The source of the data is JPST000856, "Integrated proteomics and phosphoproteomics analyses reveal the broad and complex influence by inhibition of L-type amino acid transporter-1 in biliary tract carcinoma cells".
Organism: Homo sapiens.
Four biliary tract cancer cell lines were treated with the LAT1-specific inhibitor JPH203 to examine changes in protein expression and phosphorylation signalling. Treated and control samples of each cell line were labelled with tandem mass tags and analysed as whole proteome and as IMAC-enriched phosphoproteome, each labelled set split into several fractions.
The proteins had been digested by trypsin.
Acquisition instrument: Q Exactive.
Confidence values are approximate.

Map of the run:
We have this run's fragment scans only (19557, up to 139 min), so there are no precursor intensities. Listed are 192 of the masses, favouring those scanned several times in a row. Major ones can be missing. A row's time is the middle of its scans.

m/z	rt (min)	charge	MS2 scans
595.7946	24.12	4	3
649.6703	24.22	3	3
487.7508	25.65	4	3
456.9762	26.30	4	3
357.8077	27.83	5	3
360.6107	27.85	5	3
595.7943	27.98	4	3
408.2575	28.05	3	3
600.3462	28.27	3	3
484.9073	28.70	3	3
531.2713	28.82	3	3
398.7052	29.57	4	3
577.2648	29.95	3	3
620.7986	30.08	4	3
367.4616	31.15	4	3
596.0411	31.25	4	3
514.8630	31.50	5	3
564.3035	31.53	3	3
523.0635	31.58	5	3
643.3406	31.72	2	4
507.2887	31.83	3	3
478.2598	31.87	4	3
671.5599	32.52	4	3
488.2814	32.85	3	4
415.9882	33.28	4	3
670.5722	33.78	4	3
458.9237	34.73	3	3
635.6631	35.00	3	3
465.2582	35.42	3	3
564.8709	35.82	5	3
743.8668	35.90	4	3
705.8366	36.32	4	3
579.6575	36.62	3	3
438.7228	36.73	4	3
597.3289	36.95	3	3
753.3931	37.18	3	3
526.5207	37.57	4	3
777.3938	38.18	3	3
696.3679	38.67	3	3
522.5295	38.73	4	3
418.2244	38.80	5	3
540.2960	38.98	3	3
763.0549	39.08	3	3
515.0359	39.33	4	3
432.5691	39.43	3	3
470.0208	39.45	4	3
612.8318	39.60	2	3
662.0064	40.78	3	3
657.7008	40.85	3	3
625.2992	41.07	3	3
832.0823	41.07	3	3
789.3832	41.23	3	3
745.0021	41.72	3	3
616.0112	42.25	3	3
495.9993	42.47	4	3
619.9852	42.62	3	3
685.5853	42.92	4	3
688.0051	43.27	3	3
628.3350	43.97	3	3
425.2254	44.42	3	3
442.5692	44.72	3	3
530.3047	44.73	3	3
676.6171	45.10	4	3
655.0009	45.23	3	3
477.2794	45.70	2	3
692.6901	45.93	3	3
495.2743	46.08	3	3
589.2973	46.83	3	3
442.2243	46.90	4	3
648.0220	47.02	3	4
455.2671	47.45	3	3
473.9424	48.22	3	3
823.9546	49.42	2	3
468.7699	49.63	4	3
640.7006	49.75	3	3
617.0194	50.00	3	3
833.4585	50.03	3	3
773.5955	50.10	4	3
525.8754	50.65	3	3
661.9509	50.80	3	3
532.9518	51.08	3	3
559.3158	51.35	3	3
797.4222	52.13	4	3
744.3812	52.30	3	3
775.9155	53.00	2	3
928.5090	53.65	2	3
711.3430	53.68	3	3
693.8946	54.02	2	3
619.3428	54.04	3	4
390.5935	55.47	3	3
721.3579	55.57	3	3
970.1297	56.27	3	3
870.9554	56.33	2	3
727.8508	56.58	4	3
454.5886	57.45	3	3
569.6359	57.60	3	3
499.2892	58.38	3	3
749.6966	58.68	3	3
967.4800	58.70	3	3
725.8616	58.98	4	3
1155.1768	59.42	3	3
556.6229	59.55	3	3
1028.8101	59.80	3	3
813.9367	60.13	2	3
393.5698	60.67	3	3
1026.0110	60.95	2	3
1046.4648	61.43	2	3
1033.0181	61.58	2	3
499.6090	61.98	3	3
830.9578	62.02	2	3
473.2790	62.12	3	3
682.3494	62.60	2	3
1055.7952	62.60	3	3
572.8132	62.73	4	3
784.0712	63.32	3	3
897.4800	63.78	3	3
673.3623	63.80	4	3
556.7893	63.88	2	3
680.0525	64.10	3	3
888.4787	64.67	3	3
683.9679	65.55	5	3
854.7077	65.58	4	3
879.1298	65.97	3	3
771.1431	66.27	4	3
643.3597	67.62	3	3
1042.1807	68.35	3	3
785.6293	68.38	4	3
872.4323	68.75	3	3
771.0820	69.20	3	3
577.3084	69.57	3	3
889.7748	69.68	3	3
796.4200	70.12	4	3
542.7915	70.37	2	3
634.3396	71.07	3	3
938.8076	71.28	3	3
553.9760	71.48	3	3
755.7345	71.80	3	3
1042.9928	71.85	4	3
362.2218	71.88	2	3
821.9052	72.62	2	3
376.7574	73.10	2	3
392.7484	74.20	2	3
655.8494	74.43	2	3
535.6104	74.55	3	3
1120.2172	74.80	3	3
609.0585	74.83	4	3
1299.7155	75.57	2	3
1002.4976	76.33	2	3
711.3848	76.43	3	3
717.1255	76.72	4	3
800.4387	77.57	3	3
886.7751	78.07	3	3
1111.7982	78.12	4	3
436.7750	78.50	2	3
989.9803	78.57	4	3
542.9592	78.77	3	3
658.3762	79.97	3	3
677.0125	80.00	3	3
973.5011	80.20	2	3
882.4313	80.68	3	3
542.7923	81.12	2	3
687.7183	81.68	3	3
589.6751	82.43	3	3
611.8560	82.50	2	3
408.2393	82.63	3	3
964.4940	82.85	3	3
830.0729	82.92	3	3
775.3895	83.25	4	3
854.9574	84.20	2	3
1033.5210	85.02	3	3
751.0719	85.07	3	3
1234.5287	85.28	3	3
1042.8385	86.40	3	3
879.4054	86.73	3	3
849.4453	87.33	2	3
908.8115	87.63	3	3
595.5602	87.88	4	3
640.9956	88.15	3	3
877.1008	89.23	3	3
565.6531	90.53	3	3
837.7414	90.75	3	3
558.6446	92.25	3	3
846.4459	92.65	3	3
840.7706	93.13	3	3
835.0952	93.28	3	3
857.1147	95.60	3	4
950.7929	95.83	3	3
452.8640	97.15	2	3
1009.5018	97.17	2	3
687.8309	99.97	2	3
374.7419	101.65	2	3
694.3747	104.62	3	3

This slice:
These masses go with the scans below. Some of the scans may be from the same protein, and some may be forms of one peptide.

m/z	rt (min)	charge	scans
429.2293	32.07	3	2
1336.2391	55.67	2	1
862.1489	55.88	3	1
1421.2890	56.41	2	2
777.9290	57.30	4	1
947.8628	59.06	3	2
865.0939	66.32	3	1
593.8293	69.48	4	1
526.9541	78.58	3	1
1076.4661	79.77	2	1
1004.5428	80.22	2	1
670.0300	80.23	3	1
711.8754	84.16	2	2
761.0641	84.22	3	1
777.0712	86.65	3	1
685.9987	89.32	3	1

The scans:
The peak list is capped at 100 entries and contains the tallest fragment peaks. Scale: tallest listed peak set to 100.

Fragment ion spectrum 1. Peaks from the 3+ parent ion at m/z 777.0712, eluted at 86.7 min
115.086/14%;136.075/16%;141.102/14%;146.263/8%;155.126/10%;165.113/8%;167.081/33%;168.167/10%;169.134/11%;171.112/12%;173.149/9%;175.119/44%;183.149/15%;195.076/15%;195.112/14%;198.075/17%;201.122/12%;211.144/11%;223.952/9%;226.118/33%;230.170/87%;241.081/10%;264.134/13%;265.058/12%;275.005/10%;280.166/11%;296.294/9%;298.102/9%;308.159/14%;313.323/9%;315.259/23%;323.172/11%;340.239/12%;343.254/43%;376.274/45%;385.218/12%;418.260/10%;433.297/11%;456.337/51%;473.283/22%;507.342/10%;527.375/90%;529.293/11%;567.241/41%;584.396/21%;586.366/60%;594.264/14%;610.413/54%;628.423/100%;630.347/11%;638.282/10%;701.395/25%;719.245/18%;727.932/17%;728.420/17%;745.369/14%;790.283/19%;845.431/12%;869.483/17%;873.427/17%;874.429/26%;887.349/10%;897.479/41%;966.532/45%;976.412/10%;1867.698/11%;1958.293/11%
Marked peaks: {"y1 +R": 175.119, "y4 +ANI": 473.283, "y5 +I": 586.366, "y6 +D": 701.395, "b1 +[+229.1629]-I": 343.254, "b2 +L": 456.337, "b3 +A": 527.375, "b4 +T": 628.423, "y3-NH3": 385.218, "y8-H3PO4": 869.483, "y9-H3PO4": 966.532, "b4-H2O": 610.413, "a1": 315.259, "internal-PPQ": 323.172, "internal-PPQED": 567.241, "internal-PPQEDA": 638.282, "intact tag": 230.170}
Sequences that fit:
- [+229.1629]-ILATPPQEDAPS[+79.9663]VDIANIR (99%)
From: Transketolase (TKT, P29401)

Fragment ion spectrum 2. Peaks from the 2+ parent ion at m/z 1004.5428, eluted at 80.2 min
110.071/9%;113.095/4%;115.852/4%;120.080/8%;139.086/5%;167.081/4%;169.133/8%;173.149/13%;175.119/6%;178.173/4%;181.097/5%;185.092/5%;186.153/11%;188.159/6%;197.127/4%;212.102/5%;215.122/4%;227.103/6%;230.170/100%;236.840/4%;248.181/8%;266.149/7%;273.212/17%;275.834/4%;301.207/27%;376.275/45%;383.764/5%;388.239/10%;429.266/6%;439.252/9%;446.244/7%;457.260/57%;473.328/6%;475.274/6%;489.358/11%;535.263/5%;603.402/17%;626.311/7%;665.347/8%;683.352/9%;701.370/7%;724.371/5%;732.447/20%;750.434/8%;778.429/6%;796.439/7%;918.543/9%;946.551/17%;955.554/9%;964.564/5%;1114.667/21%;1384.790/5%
Marked peaks: {"y1 +K[+229.1629]": 376.275, "y2 +I": 489.358, "y3 +N": 603.402, "y4 +E": 732.447, "y6 +SV": 918.543, "y8 +PV": 1114.667, "b1 +[+229.1629]-A": 301.207, "b2 +S": 388.239, "b3-H3PO4": 457.260, "b5-H3PO4": 683.352, "b6-H3PO4": 796.439, "a1": 273.212, "prec-H3PO4²⁺": 955.554, "internal-PV-CO": 169.133, "internal-PV": 197.127, "internal-PE": 227.103, "internal-ELPV": 439.252, "internal-PVSVEN": 626.311, "intact tag": 230.170}
Sequences that fit:
- [+229.1629]-ASS[+79.9663]PELPVSVENIK[+229.1629] (99%)
From: Lethal(3)malignant brain tumor-like protein 2 (L3MBTL2, Q969R5)

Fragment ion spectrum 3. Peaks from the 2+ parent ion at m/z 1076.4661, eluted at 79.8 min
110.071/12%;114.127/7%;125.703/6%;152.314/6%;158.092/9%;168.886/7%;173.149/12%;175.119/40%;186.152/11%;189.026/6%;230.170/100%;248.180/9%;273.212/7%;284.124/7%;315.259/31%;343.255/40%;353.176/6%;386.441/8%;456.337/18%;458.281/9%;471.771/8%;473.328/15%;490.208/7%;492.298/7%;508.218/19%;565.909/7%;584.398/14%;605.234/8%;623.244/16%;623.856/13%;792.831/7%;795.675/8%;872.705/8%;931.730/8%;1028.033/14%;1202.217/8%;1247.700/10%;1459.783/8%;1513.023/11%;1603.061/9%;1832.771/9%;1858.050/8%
Marked peaks: {"y1 +R": 175.119, "y4 +SMD": 508.218, "y5 +D": 623.244, "b1 +[+229.1629]-L": 343.255, "b2 +L": 456.337, "b3 +Q": 584.398, "y1-NH3": 158.092, "y4-H2O": 490.208, "y5-H2O": 605.234, "a1": 315.259, "internal-PAD": 284.124, "intact tag": 230.170}
Sequences that fit:
- [+229.1629]-LLQTC[+57.0215]FSS[+79.9663]PADDSMDR (40%)
- [+229.1629]-LLQT[+79.9663]C[+57.0215]FSSPADDSMDR (35%)
- [+229.1629]-LLQTC[+57.0215]FS[+79.9663]SPADDSMDR (15%)
From: Hsp70-binding protein 1 (HSPBP1, Q9NZL4)

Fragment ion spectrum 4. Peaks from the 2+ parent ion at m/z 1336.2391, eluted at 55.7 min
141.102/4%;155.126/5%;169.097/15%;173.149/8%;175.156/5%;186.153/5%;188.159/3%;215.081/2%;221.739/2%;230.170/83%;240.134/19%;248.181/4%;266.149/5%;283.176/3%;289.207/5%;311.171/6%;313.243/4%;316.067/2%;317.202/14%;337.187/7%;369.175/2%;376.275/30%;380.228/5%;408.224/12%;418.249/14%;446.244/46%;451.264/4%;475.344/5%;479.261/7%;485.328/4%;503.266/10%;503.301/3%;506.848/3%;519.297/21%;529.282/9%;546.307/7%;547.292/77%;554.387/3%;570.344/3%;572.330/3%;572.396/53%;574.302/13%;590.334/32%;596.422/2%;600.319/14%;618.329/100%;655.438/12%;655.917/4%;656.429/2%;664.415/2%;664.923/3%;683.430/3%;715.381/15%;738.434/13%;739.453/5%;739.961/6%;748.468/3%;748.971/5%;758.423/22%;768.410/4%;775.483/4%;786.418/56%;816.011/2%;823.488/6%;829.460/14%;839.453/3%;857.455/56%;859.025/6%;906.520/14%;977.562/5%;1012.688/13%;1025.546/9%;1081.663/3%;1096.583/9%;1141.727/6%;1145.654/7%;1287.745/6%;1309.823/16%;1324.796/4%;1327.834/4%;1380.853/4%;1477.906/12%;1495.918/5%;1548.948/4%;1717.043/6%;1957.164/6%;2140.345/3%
Marked peaks: {"y1 +K[+229.1629]": 376.275, "y2 +V": 475.344, "y3 +P": 572.396, "b1 +[+229.1629]-S": 317.202, "b2 +E": 446.244, "b3 +T": 547.292, "b4 +A": 618.329, "b5 +P": 715.381, "b6 +A": 786.418, "b7 +A": 857.455, "b9 +PA": 1025.546, "b10 +A": 1096.583, "y3-H2O": 554.387, "y4-H3PO4": 655.438, "y5-H3PO4": 1012.688, "y6-H3PO4": 1141.727, "y8-H3PO4": 1309.823, "y9-H3PO4": 1380.853, "y10-H3PO4": 1477.906, "y10-H3PO4²⁺": 739.453, "y11-H3PO4": 1548.948, "y13-H3PO4": 1717.043, "y13-H3PO4²⁺": 859.025, "b3-H2O": 529.282, "b4-H2O": 600.319, "b6-H2O": 768.410, "b7-H2O": 839.453, "a1": 289.207, "a2": 418.249, "a3": 519.297, "a4": 590.334, "a6": 758.423, "a7": 829.460, "internal-AP-CO": 141.102, "internal-AP": 169.097, "internal-APA": 240.134, "internal-PAP": 266.149, "internal-APAA": 311.171, "internal-PAAP": 337.187, "internal-APAE": 369.175, "internal-PAAPA": 408.224, "internal-PAAPAA": 479.261, "internal-PAPAEK[+229.1629]": 823.488, "intact tag": 230.170, "y10-H3PO4²⁺ M+1": 739.961}
Sequences that fit:
- [+229.1629]-SETAPAAPAAPAPAEK[+229.1629]T[+79.9663]PVK[+229.1629] (99%)
From: Histone H1.4 (H1-4, P10412)

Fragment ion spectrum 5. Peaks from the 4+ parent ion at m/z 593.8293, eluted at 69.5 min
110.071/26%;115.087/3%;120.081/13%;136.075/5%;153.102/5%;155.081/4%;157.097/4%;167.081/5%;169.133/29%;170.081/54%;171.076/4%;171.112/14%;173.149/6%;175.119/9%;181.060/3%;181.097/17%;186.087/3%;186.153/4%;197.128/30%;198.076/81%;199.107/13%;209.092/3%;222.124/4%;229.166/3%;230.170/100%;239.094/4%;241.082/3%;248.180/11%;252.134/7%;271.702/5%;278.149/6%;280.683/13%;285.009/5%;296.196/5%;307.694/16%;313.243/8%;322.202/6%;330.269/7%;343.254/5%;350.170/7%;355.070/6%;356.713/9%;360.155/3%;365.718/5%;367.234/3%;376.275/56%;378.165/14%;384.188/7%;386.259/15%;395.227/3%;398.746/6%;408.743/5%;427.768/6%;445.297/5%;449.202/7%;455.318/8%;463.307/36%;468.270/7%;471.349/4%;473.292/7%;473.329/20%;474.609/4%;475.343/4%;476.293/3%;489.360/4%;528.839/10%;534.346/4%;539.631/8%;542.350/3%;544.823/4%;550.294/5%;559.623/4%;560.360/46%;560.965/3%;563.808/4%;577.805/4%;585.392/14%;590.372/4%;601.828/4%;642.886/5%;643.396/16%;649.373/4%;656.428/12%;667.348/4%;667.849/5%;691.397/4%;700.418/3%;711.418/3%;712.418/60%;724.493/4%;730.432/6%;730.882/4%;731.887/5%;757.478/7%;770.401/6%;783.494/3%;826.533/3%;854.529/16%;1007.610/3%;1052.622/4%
Marked peaks: no assignments
Sequences that fit: no reliable match

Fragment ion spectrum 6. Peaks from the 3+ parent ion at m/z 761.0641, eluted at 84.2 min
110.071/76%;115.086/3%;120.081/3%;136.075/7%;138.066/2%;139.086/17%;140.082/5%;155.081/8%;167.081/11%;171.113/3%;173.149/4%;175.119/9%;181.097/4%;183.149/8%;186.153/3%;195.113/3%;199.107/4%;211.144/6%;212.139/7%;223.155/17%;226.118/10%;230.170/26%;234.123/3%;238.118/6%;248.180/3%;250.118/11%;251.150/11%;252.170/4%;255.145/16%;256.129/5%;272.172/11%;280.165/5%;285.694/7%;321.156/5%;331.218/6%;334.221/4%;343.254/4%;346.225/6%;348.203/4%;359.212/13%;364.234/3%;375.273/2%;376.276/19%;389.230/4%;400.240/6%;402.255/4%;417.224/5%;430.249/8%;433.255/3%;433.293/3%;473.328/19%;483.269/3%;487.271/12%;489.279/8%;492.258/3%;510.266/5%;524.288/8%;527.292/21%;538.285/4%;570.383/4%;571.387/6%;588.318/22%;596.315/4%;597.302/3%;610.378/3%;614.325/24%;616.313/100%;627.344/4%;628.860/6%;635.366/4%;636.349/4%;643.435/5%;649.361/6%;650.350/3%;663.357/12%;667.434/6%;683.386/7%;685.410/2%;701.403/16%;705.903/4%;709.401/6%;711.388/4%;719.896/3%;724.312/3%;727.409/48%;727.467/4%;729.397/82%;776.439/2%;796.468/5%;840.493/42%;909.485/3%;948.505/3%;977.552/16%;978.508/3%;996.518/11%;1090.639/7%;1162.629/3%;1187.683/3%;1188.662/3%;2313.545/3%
Marked peaks: {"y1 +R": 175.119, "y2 +P": 272.172, "y5 +PGT": 527.292, "y6 +S": 614.325, "y7 +L": 727.409, "y8 +L": 840.493, "y9 +H": 977.552, "y9²⁺": 489.279, "y10 +L": 1090.639, "y11 +P": 1187.683, "b1 +[+229.1629]-E": 359.212, "b2 +A": 430.249, "b3 +G": 487.271, "b4 +E": 616.313, "b5 +L": 729.397, "y2-NH3": 255.145, "y5-NH3": 510.266, "y6-H2O": 596.315, "y6-NH3": 597.302, "y7-H2O": 709.401, "y12-H3PO4²⁺": 628.860, "b5-H2O": 711.388, "b7-H2O": 909.485, "b8-H3PO4": 996.518, "a1": 331.218, "a2": 402.255, "a4": 588.318, "a5": 701.403, "internal-PG": 155.081, "internal-PT-CO": 171.113, "internal-PT-H2O": 181.097, "internal-LP-CO": 183.149, "internal-PT": 199.107, "internal-LP": 211.144, "internal-LH-CO": 223.155, "internal-PGT-H2O": 238.118, "internal-LH": 251.150, "internal-PGT": 256.129, "internal-PLH": 348.203, "internal-LHL": 364.234, "H immonium": 110.071, "intact tag": 230.170}
Sequences that fit:
- [+229.1629]-EAGELPTS[+79.9663]PLHLLSPGTPR (95%)
From: Lethal(3)malignant brain tumor-like protein 2 (L3MBTL2, Q969R5)

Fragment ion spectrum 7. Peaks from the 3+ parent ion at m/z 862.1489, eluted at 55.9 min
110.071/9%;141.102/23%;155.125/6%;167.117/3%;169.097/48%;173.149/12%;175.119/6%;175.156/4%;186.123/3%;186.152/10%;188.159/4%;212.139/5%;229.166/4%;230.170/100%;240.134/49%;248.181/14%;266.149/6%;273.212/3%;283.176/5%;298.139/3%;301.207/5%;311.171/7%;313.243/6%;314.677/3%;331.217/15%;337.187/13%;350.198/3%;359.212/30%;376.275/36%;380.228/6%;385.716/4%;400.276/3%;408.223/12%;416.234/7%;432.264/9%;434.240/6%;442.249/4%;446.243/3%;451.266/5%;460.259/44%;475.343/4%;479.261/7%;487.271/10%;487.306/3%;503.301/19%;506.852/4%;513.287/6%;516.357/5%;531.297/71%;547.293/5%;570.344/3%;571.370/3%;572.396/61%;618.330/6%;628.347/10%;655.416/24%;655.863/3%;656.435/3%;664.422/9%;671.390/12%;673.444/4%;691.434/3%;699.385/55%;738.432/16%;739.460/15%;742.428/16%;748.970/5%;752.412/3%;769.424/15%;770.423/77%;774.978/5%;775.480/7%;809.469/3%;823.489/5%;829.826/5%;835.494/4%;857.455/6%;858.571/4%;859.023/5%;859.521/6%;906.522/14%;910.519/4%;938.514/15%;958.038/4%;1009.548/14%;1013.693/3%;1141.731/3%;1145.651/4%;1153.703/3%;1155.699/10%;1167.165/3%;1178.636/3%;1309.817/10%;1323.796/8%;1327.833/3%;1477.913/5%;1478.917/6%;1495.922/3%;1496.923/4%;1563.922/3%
Relative to scan 4, the neutral mass is about 87.04 Da lighter. The peaks in common include that scan's y1, y2 and y3. Shifted by that mass: that scan's b2 to 359.212 (b1 here), b3 to 460.259 (b2 here), b4 to 531.297 (b3 here), b5 to 628.347 (b4 here), b6 to 699.385 (b5 here).
Marked peaks: {"y1 +K[+229.1629]": 376.275, "y2 +V": 475.343, "y3 +P": 572.396, "b1 +[+229.1629]-E": 359.212, "b2 +T": 460.259, "b3 +A": 531.297, "b4 +P": 628.347, "b5 +A": 699.385, "b6 +A": 770.423, "b8 +PA": 938.514, "b9 +A": 1009.548, "y5-H3PO4²⁺": 506.852, "y6-H3PO4": 1141.731, "y6-H3PO4²⁺": 571.370, "y8-H3PO4": 1309.817, "y8-H3PO4²⁺": 655.416, "y10-H3PO4": 1477.913, "y10-H3PO4²⁺": 739.460, "y11-H3PO4²⁺": 774.978, "y13-H3PO4²⁺": 859.023, "b2-H2O": 442.249, "b3-H2O": 513.287, "b6-H2O": 752.412, "b16-H3PO4²⁺": 958.038, "a1": 331.217, "a2": 432.264, "a3": 503.301, "a5": 671.390, "a6": 742.428, "a8": 910.519, "internal-AP-CO": 141.102, "internal-AP": 169.097, "internal-APA": 240.134, "internal-PAP": 266.149, "internal-PAE": 298.139, "internal-APAA": 311.171, "internal-PAAP": 337.187, "internal-PAAPA": 408.223, "internal-PAAPAA": 479.261, "internal-EK[+229.1629]": 487.306, "internal-PAPAEK[+229.1629]": 823.489, "intact tag": 230.170, "y11-H3PO4²⁺ M+1": 775.480, "y13-H3PO4²⁺ M+1": 859.521, "y10-H3PO4 M+1": 1478.917}
Sequences that fit:
- [+229.1629]-ETAPAAPAAPAPAEK[+229.1629]T[+79.9663]PVK[+229.1629] (99%)
From: Histone H1.4 (H1-4, P10412)

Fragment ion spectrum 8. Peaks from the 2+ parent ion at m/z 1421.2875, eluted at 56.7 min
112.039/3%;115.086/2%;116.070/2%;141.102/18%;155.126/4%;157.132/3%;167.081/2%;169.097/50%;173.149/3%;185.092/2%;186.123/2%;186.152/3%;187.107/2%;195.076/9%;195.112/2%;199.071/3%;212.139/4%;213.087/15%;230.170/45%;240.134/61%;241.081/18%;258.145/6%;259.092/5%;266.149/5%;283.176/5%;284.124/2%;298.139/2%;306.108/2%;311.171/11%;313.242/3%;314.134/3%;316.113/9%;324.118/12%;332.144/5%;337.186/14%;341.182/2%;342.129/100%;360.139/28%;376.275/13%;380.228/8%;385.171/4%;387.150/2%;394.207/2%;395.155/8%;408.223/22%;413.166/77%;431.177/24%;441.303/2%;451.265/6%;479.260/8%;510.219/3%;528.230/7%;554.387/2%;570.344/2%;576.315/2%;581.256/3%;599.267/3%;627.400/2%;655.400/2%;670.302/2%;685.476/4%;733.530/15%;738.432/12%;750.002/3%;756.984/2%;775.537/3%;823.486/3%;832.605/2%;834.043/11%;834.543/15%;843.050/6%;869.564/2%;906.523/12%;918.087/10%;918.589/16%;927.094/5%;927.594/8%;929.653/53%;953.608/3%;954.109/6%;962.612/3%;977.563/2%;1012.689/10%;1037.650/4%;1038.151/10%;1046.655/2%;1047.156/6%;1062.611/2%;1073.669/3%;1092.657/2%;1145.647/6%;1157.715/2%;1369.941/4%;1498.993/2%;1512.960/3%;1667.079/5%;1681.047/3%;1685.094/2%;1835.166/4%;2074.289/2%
Marked peaks: {"y1 +K[+229.1629]": 376.275, "y2 +K[+229.1629]": 733.530, "y3 +V": 832.605, "y4 +P": 929.653, "b2 +[+42.0106]-SE": 259.092, "b3 +T": 360.139, "b4 +A": 431.177, "b5 +P": 528.230, "b6 +A": 599.267, "b7 +A": 670.302, "y5-H3PO4": 1012.689, "y5-H2O": 1092.657, "y6-H3PO4": 1369.941, "y7-H3PO4": 1498.993, "y9-H3PO4": 1667.079, "y10-H3PO4²⁺": 869.564, "y11-H3PO4": 1835.166, "y11-H3PO4²⁺": 918.087, "y12-H3PO4²⁺": 953.608, "y14-H3PO4": 2074.289, "y14-H3PO4²⁺": 1037.650, "b2-H2O": 241.081, "b3-H2O": 342.129, "b4-H2O": 413.166, "b5-H2O": 510.219, "b6-H2O": 581.256, "a3": 332.144, "internal-AP-CO": 141.102, "internal-AP": 169.097, "internal-APA": 240.134, "internal-PAP": 266.149, "internal-PAE": 298.139, "internal-APAA": 311.171, "internal-PAAP": 337.186, "internal-TAPA": 341.182, "internal-PAAPA": 408.223, "internal-PAAPAA": 479.260, "internal-PVK[+229.1629]": 554.387, "internal-PAEK[+229.1629]": 655.400, "internal-PAPAEK[+229.1629]": 823.486, "intact tag": 230.170, "y11-H3PO4²⁺ M+1": 918.589, "y12-H3PO4²⁺ M+1": 954.109}
Sequences that fit:
- [+42.0106]-SETAPAAPAAPAPAEK[+229.1629]T[+79.9663]PVK[+229.1629]K[+229.1629] (99%)
From: Histone H1.4 (H1-4, P10412)

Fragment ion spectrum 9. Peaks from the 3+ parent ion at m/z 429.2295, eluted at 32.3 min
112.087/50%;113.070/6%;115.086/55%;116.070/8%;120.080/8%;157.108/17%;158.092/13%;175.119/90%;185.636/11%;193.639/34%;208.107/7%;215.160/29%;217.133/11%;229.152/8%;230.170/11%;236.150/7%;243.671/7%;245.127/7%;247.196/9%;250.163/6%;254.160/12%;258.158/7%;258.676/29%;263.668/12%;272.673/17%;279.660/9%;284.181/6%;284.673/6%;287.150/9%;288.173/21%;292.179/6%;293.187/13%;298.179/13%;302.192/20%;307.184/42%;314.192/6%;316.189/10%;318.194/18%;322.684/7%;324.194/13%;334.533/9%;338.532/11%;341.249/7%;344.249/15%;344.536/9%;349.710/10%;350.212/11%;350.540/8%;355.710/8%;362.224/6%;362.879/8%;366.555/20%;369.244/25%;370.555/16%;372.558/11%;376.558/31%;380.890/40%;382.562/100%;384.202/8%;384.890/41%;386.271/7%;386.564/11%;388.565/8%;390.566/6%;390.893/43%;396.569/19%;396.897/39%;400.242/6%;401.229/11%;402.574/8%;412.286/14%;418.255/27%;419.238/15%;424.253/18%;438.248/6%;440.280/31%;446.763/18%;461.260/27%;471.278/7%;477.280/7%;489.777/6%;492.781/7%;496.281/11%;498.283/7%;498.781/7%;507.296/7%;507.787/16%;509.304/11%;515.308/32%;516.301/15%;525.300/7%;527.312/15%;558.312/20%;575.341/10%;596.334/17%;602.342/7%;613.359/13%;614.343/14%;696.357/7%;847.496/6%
Marked peaks: {"y1 +R": 175.119, "y4 +PFR": 575.341, "y4²⁺": 288.173, "b1 +[+229.1629]-R": 386.271, "b1²⁺": 193.639, "b3²⁺ +AS": 272.673, "y1-H2O": 157.108, "y1-NH3": 158.092, "y2-NH3": 314.192, "y3-NH3": 461.260, "y4-NH3": 558.312, "y4-NH3²⁺": 279.660, "y5-H3PO4²⁺": 322.684, "b2-NH3": 440.280, "b3-NH3": 527.312, "b3-H2O²⁺": 263.668, "b4-H3PO4": 613.359, "b4-H3PO4²⁺": 307.184, "b5-H3PO4²⁺": 355.710, "b7-H3PO4²⁺": 507.296, "prec-H3PO4³⁺": 396.569, "internal-PFR": 401.229, "R-NH3 immonium": 112.087, "F immonium": 120.080, "intact tag": 230.170}
Sequences that fit:
- [+229.1629]-RASS[+79.9663]PFRR (70%)
From: Nucleolar and coiled-body phosphoprotein 1 (NOLC1, Q14978), if the peptide is right

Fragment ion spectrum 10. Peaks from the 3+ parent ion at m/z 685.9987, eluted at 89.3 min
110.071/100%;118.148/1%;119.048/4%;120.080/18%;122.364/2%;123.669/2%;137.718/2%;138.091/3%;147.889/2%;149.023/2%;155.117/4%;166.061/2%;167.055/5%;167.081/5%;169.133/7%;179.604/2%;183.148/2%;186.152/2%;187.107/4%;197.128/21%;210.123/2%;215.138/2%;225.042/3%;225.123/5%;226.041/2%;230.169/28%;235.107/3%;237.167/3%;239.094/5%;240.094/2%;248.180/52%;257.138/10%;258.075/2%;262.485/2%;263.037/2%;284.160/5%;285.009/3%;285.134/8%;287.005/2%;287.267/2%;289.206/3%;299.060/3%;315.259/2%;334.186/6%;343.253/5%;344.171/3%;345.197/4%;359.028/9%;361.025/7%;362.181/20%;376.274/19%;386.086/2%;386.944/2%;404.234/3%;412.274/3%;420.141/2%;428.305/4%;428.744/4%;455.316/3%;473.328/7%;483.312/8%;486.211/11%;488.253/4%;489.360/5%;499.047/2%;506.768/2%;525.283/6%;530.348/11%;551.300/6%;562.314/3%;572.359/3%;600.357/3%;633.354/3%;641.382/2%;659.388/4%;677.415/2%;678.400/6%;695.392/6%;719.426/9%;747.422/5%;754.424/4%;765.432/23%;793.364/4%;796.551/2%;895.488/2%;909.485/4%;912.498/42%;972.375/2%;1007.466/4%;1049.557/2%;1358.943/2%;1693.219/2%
Marked peaks: no assignments
Sequences that fit: none found

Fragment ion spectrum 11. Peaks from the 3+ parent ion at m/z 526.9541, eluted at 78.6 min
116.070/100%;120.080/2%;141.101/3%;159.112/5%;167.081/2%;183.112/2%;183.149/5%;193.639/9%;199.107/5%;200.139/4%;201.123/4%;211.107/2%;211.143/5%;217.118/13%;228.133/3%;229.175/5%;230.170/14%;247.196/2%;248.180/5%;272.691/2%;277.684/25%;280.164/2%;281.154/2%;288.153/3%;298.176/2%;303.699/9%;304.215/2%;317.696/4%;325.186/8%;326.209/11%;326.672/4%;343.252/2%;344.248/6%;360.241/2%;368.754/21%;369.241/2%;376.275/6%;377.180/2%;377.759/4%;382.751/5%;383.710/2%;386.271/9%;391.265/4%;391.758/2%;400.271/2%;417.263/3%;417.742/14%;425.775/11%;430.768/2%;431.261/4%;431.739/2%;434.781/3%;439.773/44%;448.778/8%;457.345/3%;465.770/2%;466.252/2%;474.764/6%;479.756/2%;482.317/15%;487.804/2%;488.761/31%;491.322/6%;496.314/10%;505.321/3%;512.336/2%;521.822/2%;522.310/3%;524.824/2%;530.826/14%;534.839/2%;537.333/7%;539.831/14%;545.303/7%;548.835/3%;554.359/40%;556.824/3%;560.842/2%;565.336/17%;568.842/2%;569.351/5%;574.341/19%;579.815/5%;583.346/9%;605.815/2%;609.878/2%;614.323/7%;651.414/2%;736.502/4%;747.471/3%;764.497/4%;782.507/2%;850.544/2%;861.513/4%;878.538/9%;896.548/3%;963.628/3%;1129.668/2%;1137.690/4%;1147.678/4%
Marked peaks: {"y1 +P": 116.070, "y2 +T": 217.118, "b1 +[+229.1629]-R": 386.271, "b1²⁺": 193.639, "b3²⁺ +VS[+79.9663]": 326.672, "b5²⁺ +PL": 431.739, "b6²⁺ +N": 488.761, "b7²⁺ +L": 545.303, "y2-H2O": 199.107, "y3-H2O": 298.176, "b3-H3PO4": 554.359, "b3-H3PO4²⁺": 277.684, "b4-H3PO4": 651.414, "b4-H3PO4²⁺": 326.209, "b5-H3PO4": 764.497, "b5-H3PO4²⁺": 382.751, "b6-H3PO4": 878.538, "b6-H3PO4²⁺": 439.773, "b6-H2O²⁺": 479.756, "b7-H3PO4²⁺": 496.314, "b8-H3PO4²⁺": 539.831, "b8-H2O²⁺": 579.815, "b9-H3PO4²⁺": 583.346, "a2": 457.345, "internal-LS-H2O": 183.112, "internal-PL-CO": 183.149, "internal-LN-CO": 200.139, "internal-LS": 201.123, "internal-PL": 211.143, "internal-LN": 228.133, "internal-LSS": 288.153, "internal-PLN": 325.186, "intact tag": 230.170}
Sequences that fit:
- [+229.1629]-RVS[+79.9663]PLNLSSVTP (99%)
From: Cell division cycle protein 23 homolog (CDC23, Q9UJX2)

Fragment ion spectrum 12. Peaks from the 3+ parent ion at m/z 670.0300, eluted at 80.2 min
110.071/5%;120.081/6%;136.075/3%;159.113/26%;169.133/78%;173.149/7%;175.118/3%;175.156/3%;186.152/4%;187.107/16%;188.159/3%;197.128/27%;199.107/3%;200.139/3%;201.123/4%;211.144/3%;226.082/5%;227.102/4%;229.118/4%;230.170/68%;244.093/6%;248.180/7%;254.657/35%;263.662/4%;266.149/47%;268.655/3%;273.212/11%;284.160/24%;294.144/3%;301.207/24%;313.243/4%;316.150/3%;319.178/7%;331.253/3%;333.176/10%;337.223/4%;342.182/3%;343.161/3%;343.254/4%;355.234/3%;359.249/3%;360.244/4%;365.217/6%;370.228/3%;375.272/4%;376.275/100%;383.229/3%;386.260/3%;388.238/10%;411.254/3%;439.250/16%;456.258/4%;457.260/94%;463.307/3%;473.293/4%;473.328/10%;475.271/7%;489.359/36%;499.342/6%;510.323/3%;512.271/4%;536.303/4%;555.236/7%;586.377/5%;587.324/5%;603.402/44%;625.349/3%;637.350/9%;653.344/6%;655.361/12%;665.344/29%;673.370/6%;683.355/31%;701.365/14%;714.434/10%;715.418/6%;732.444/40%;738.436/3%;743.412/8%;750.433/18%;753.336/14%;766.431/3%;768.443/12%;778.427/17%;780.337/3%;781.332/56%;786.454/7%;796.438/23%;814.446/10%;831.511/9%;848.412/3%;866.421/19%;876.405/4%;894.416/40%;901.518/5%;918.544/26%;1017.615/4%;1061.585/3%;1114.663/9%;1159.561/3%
The same neutral mass as scan 2, in a different charge state and at about the same time. Shared peaks include that scan's b1, b2, y1, y2, y3, y4, y6 and y8.
Marked peaks: {"y1 +K[+229.1629]": 376.275, "y2 +I": 489.359, "y3 +N": 603.402, "y4 +E": 732.444, "y5 +V": 831.511, "y6 +S": 918.544, "y7 +V": 1017.615, "y8 +P": 1114.663, "b1 +[+229.1629]-A": 301.207, "b2 +S": 388.238, "b3 +S[+79.9663]": 555.236, "b5 +PE": 781.332, "b6 +L": 894.416, "y1-NH3": 359.249, "y3-NH3": 586.377, "y4-H2O": 714.434, "y4-NH3": 715.418, "y6-NH3": 901.518, "b2-H2O": 370.228, "b3-H3PO4": 457.260, "b5-H3PO4": 683.355, "b6-H3PO4": 796.438, "b6-H2O": 876.405, "b9-H2O": 1159.561, "a1": 273.212, "a2": 360.244, "a5": 753.336, "a6": 866.421, "internal-VS-CO": 159.113, "internal-PV-CO": 169.133, "internal-VS": 187.107, "internal-PV": 197.128, "internal-PE-CO": 199.107, "internal-VE-CO": 201.123, "internal-LP": 211.144, "internal-EN-H2O": 226.082, "internal-PE": 227.102, "internal-VE": 229.118, "internal-EN": 244.093, "internal-PVS-H2O": 266.149, "internal-PVS": 284.160, "internal-SVE": 316.150, "internal-VEN": 343.161, "internal-PVSV": 383.229, "internal-PVSVE": 512.271, "internal-PELPV": 536.303, "intact tag": 230.170}
Sequences that fit:
- [+229.1629]-ASS[+79.9663]PELPVSVENIK[+229.1629] (98%)
From: Lethal(3)malignant brain tumor-like protein 2 (L3MBTL2, Q969R5)

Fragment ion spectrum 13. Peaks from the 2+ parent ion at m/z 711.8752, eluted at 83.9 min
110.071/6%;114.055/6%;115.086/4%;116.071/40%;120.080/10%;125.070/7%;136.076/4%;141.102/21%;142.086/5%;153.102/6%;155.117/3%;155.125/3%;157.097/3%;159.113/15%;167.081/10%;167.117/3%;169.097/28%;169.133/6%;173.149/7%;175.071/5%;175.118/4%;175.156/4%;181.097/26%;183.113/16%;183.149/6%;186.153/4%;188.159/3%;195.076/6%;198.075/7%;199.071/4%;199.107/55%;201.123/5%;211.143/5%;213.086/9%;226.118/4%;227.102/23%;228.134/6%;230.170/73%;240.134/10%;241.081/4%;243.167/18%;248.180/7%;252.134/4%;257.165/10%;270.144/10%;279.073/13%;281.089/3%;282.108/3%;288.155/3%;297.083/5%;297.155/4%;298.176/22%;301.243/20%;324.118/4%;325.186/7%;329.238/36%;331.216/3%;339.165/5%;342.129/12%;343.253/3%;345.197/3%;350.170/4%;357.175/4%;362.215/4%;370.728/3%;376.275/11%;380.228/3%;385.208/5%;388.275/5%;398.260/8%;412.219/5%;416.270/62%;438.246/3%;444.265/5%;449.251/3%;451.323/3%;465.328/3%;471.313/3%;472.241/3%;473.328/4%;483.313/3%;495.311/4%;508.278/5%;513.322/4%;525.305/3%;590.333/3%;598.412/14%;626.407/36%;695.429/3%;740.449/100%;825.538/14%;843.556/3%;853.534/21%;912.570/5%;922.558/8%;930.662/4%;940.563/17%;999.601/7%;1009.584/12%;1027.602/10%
Marked peaks: {"y1 +P": 116.071, "y2 +T[+79.9663]": 297.083, "b1 +[+229.1629]-V": 329.238, "b2 +S": 416.270, "b3 +P": 513.322, "b4 +L": 626.407, "b5 +N": 740.449, "b6 +L": 853.534, "b7 +S": 940.563, "b8 +S": 1027.602, "y2-H3PO4": 199.107, "y2-H2O": 279.073, "y3-H3PO4": 298.176, "y4-H3PO4": 385.208, "y5-H3PO4": 472.241, "b2-H2O": 398.260, "b3-H2O": 495.311, "b7-H2O": 922.558, "b8-H2O": 1009.584, "a1": 301.243, "a2": 388.275, "a4": 598.412, "a6": 825.538, "a7": 912.570, "a8": 999.601, "internal-SS": 175.071, "internal-LS-H2O": 183.113, "internal-PL-CO": 183.149, "internal-LS": 201.123, "internal-PL": 211.143, "internal-LN": 228.134, "internal-LSS-H2O": 270.144, "internal-VT[+79.9663]": 281.089, "internal-LSS": 288.155, "internal-PLN": 325.186, "internal-SPLN": 412.219, "internal-PLNLS": 525.305, "intact tag": 230.170}
Sequences that fit:
- [+229.1629]-VSPLNLSSVT[+79.9663]P (99%)
From: Cell division cycle protein 23 homolog (CDC23, Q9UJX2)

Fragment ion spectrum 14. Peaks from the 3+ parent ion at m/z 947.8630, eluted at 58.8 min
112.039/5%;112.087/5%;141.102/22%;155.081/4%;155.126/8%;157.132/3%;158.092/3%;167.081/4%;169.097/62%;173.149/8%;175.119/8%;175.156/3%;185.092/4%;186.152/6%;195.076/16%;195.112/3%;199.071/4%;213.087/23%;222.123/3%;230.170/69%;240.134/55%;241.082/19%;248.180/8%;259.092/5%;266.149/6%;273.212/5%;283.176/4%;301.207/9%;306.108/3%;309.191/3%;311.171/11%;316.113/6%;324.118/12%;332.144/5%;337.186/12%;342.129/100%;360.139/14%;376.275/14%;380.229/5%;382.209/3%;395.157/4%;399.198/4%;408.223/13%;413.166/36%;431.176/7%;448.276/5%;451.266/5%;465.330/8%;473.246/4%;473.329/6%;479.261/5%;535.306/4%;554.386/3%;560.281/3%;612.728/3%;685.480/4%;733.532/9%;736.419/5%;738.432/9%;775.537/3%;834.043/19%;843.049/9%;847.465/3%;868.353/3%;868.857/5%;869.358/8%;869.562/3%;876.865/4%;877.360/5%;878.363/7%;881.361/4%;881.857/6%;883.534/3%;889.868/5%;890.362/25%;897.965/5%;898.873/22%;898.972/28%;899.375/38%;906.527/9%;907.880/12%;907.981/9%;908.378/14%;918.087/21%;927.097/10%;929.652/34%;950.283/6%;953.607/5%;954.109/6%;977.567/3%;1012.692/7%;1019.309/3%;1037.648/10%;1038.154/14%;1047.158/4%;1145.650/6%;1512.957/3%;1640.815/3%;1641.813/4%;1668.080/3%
The same neutral mass as scan 8, at another charge, but 2 min later. Recurring here: that scan's b2, b3, b4, y1, y2 and y4.
Marked peaks: {"y1 +K[+229.1629]": 376.275, "y2 +K[+229.1629]": 733.532, "y4 +PV": 929.652, "y4²⁺": 465.330, "b2 +[+42.0106]-SE": 259.092, "b3 +T": 360.139, "b4 +A": 431.176, "y5-H3PO4": 1012.692, "y6-H3PO4²⁺": 685.480, "y9-H3PO4²⁺": 834.043, "y10-H3PO4²⁺": 869.562, "y11-H3PO4²⁺": 918.087, "y12-H3PO4²⁺": 953.607, "y14-H3PO4²⁺": 1037.648, "b2-H2O": 241.082, "b3-H2O": 342.129, "b4-H2O": 413.166, "b17-H3PO4²⁺": 907.981, "a3": 332.144, "internal-APA": 240.134, "internal-PAP": 266.149, "internal-APAA": 311.171, "internal-PAAP": 337.186, "internal-PAAPA": 408.223, "internal-PAAPAA": 479.261, "internal-PVK[+229.1629]": 554.386, "intact tag": 230.170, "y12-H3PO4²⁺ M+1": 954.109, "y14-H3PO4²⁺ M+1": 1038.154}
Sequences that fit:
- [+42.0106]-SETAPAAPAAPAPAEK[+229.1629]T[+79.9663]PVK[+229.1629]K[+229.1629] (99%)
From: Histone H1.4 (H1-4, P10412)

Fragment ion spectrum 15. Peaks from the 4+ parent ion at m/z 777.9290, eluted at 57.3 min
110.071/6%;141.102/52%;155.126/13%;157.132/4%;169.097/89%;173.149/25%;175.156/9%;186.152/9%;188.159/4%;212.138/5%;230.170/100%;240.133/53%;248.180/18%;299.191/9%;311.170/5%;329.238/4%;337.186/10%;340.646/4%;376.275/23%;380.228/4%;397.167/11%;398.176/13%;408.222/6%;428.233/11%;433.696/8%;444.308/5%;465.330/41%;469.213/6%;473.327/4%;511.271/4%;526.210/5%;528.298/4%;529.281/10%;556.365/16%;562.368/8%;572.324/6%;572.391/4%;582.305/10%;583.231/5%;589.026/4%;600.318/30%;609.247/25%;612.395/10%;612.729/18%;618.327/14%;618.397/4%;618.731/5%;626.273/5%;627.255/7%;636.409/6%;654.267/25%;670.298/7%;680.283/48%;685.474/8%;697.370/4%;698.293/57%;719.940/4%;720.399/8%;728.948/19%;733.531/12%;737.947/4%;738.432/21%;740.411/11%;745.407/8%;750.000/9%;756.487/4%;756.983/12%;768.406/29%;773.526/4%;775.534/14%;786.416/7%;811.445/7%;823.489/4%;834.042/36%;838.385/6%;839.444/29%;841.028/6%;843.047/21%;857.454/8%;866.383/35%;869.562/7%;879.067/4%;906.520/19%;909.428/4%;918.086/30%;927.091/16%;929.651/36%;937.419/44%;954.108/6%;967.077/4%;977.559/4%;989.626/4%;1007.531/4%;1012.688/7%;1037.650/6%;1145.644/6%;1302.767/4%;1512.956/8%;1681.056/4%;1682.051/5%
Compared with scan 14, the neutral mass is about 267.12 Da heavier. The peaks in common include that scan's y1, y2, y4 and y4²⁺. Moved by the same mass: that scan's b2 to 526.210, b3 to 627.255, b4 to 698.293.
Marked peaks: {"y1 +K[+229.1629]": 376.275, "y2 +K[+229.1629]": 733.531, "y4 +PV": 929.651, "y4²⁺": 465.330, "y9³⁺": 589.026, "y11²⁺ +PA": 967.077, "b1 +[+229.1629]-S[+79.9663]": 397.167, "b2 +E": 526.210, "b3 +T": 627.255, "b4 +A": 698.293, "b6 +PA": 866.383, "b7 +A": 937.419, "y5-H3PO4": 1012.688, "y6-H3PO4²⁺": 685.474, "y7-H3PO4²⁺": 750.000, "y9-H3PO4²⁺": 834.042, "y10-H3PO4²⁺": 869.562, "y11-H3PO4²⁺": 918.086, "y14-H3PO4²⁺": 1037.650, "b2-H3PO4": 428.233, "b3-H3PO4": 529.281, "b3-H2O": 609.247, "b4-H3PO4": 600.318, "b4-H2O": 680.283, "b5-H3PO4": 697.370, "b6-H3PO4": 768.406, "b7-H3PO4": 839.444, "b9-H3PO4": 1007.531, "a4": 670.298, "a6": 838.385, "a7": 909.428, "internal-APA": 240.133, "internal-APAA": 311.170, "internal-PAAP": 337.186, "internal-PAAPA": 408.222, "internal-PAPAEK[+229.1629]": 823.489, "intact tag": 230.170}
Sequences that fit:
- [+229.1629]-S[+79.9663]ETAPAAPAAPAPAEK[+229.1629]T[+79.9663]PVK[+229.1629]K[+229.1629] (99%)
From: Histone H1.4 (H1-4, P10412)

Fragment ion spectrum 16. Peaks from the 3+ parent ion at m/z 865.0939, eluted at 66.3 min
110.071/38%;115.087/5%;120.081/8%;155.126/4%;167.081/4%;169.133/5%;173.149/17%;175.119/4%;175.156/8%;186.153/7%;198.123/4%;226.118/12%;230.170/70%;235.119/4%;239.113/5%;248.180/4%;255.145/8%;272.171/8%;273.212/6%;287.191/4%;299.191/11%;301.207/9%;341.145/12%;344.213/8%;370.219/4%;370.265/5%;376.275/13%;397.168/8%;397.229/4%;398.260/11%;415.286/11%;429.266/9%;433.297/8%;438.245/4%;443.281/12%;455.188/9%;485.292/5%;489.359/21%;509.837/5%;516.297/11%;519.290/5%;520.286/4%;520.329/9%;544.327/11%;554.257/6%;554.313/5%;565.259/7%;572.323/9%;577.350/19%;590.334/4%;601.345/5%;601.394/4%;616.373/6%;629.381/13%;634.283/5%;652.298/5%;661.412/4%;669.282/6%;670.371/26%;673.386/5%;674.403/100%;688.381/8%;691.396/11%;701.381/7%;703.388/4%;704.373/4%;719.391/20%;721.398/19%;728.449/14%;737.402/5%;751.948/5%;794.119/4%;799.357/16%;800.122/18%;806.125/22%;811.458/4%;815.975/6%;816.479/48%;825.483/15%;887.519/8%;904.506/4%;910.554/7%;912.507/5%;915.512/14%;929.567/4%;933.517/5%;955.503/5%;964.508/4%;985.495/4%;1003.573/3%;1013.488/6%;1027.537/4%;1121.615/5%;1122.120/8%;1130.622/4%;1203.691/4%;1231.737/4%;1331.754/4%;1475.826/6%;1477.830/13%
Marked peaks: {"y1 +K[+229.1629]": 376.275, "y2 +G": 433.297, "y3 +S": 520.329, "y4 +G": 577.350, "y5 +P": 674.403, "y6 +H": 811.458, "y7 +T": 912.507, "y8 +D": 1027.537, "b1 +[+229.1629]-S[+79.9663]": 397.168, "b7": 1013.488, "y2-H2O": 415.286, "y6-H2O²⁺": 397.229, "b2-H3PO4": 398.260, "b3-H3PO4": 485.292, "b3-H2O": 565.259, "b4-H3PO4": 572.323, "b5-H3PO4": 719.391, "b5-H2O": 799.357, "b7-H3PO4": 915.512, "a7": 985.495, "internal-PQD": 341.145, "internal-PQDN": 455.188, "internal-PQDNV": 554.257, "internal-PQDNVD": 669.282, "H immonium": 110.071, "F immonium": 120.081, "intact tag": 230.170}
Sequences that fit:
- [+229.1629]-S[+79.9663]VSSFPVPQDNVDTHPGSGK[+229.1629] (98%)
From: Autophagy-related protein 16-1 (ATG16L1, Q676U5)

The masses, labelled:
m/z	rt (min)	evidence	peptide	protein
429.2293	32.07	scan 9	[+229.1629]-RASS[+79.9663]PFRR (uncertain)	NOLC1, if the peptide is right
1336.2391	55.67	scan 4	[+229.1629]-SETAPAAPAAPAPAEK[+229.1629]T[+79.9663]PVK[+229.1629]	H1-4
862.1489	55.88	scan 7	[+229.1629]-ETAPAAPAAPAPAEK[+229.1629]T[+79.9663]PVK[+229.1629]	H1-4
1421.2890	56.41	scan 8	[+42.0106]-SETAPAAPAAPAPAEK[+229.1629]T[+79.9663]PVK[+229.1629]K[+229.1629]	H1-4
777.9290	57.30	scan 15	[+229.1629]-S[+79.9663]ETAPAAPAAPAPAEK[+229.1629]T[+79.9663]PVK[+229.1629]K[+229.1629]	H1-4
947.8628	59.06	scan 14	[+42.0106]-SETAPAAPAAPAPAEK[+229.1629]T[+79.9663]PVK[+229.1629]K[+229.1629]	H1-4
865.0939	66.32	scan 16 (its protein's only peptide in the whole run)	[+229.1629]-S[+79.9663]VSSFPVPQDNVDTHPGSGK[+229.1629]	ATG16L1 (rests on one peptide)
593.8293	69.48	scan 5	unknown	-
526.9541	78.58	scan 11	[+229.1629]-RVS[+79.9663]PLNLSSVTP	CDC23
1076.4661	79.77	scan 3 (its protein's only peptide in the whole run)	[+229.1629]-LLQTC[+57.0215]FSS[+79.9663]PADDSMDR (site uncertain)	HSPBP1 (rests on one peptide)
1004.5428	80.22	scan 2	[+229.1629]-ASS[+79.9663]PELPVSVENIK[+229.1629]	L3MBTL2
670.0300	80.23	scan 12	[+229.1629]-ASS[+79.9663]PELPVSVENIK[+229.1629]	L3MBTL2
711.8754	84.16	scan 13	[+229.1629]-VSPLNLSSVT[+79.9663]P	CDC23
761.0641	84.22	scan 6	[+229.1629]-EAGELPTS[+79.9663]PLHLLSPGTPR	L3MBTL2
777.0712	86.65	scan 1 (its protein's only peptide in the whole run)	[+229.1629]-ILATPPQEDAPS[+79.9663]VDIANIR	TKT (rests on one peptide)
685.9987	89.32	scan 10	unknown	-

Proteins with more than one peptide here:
- Scans 2, 6 and 12: 2 peptides of Lethal(3)malignant brain tumor-like protein 2 (L3MBTL2, Q969R5). These scans cover residues 60-78 and 687-700 of its 705 residues.
- Scans 4, 7, 8, 14 and 15: 3 peptides of Histone H1.4 (H1-4, P10412). These scans cover residues 2-22 of its 219 residues.
- Scans 11 and 13: 2 peptides of Cell division cycle protein 23 homolog (CDC23, Q9UJX2). These scans cover residues 586-597 of its 597 residues.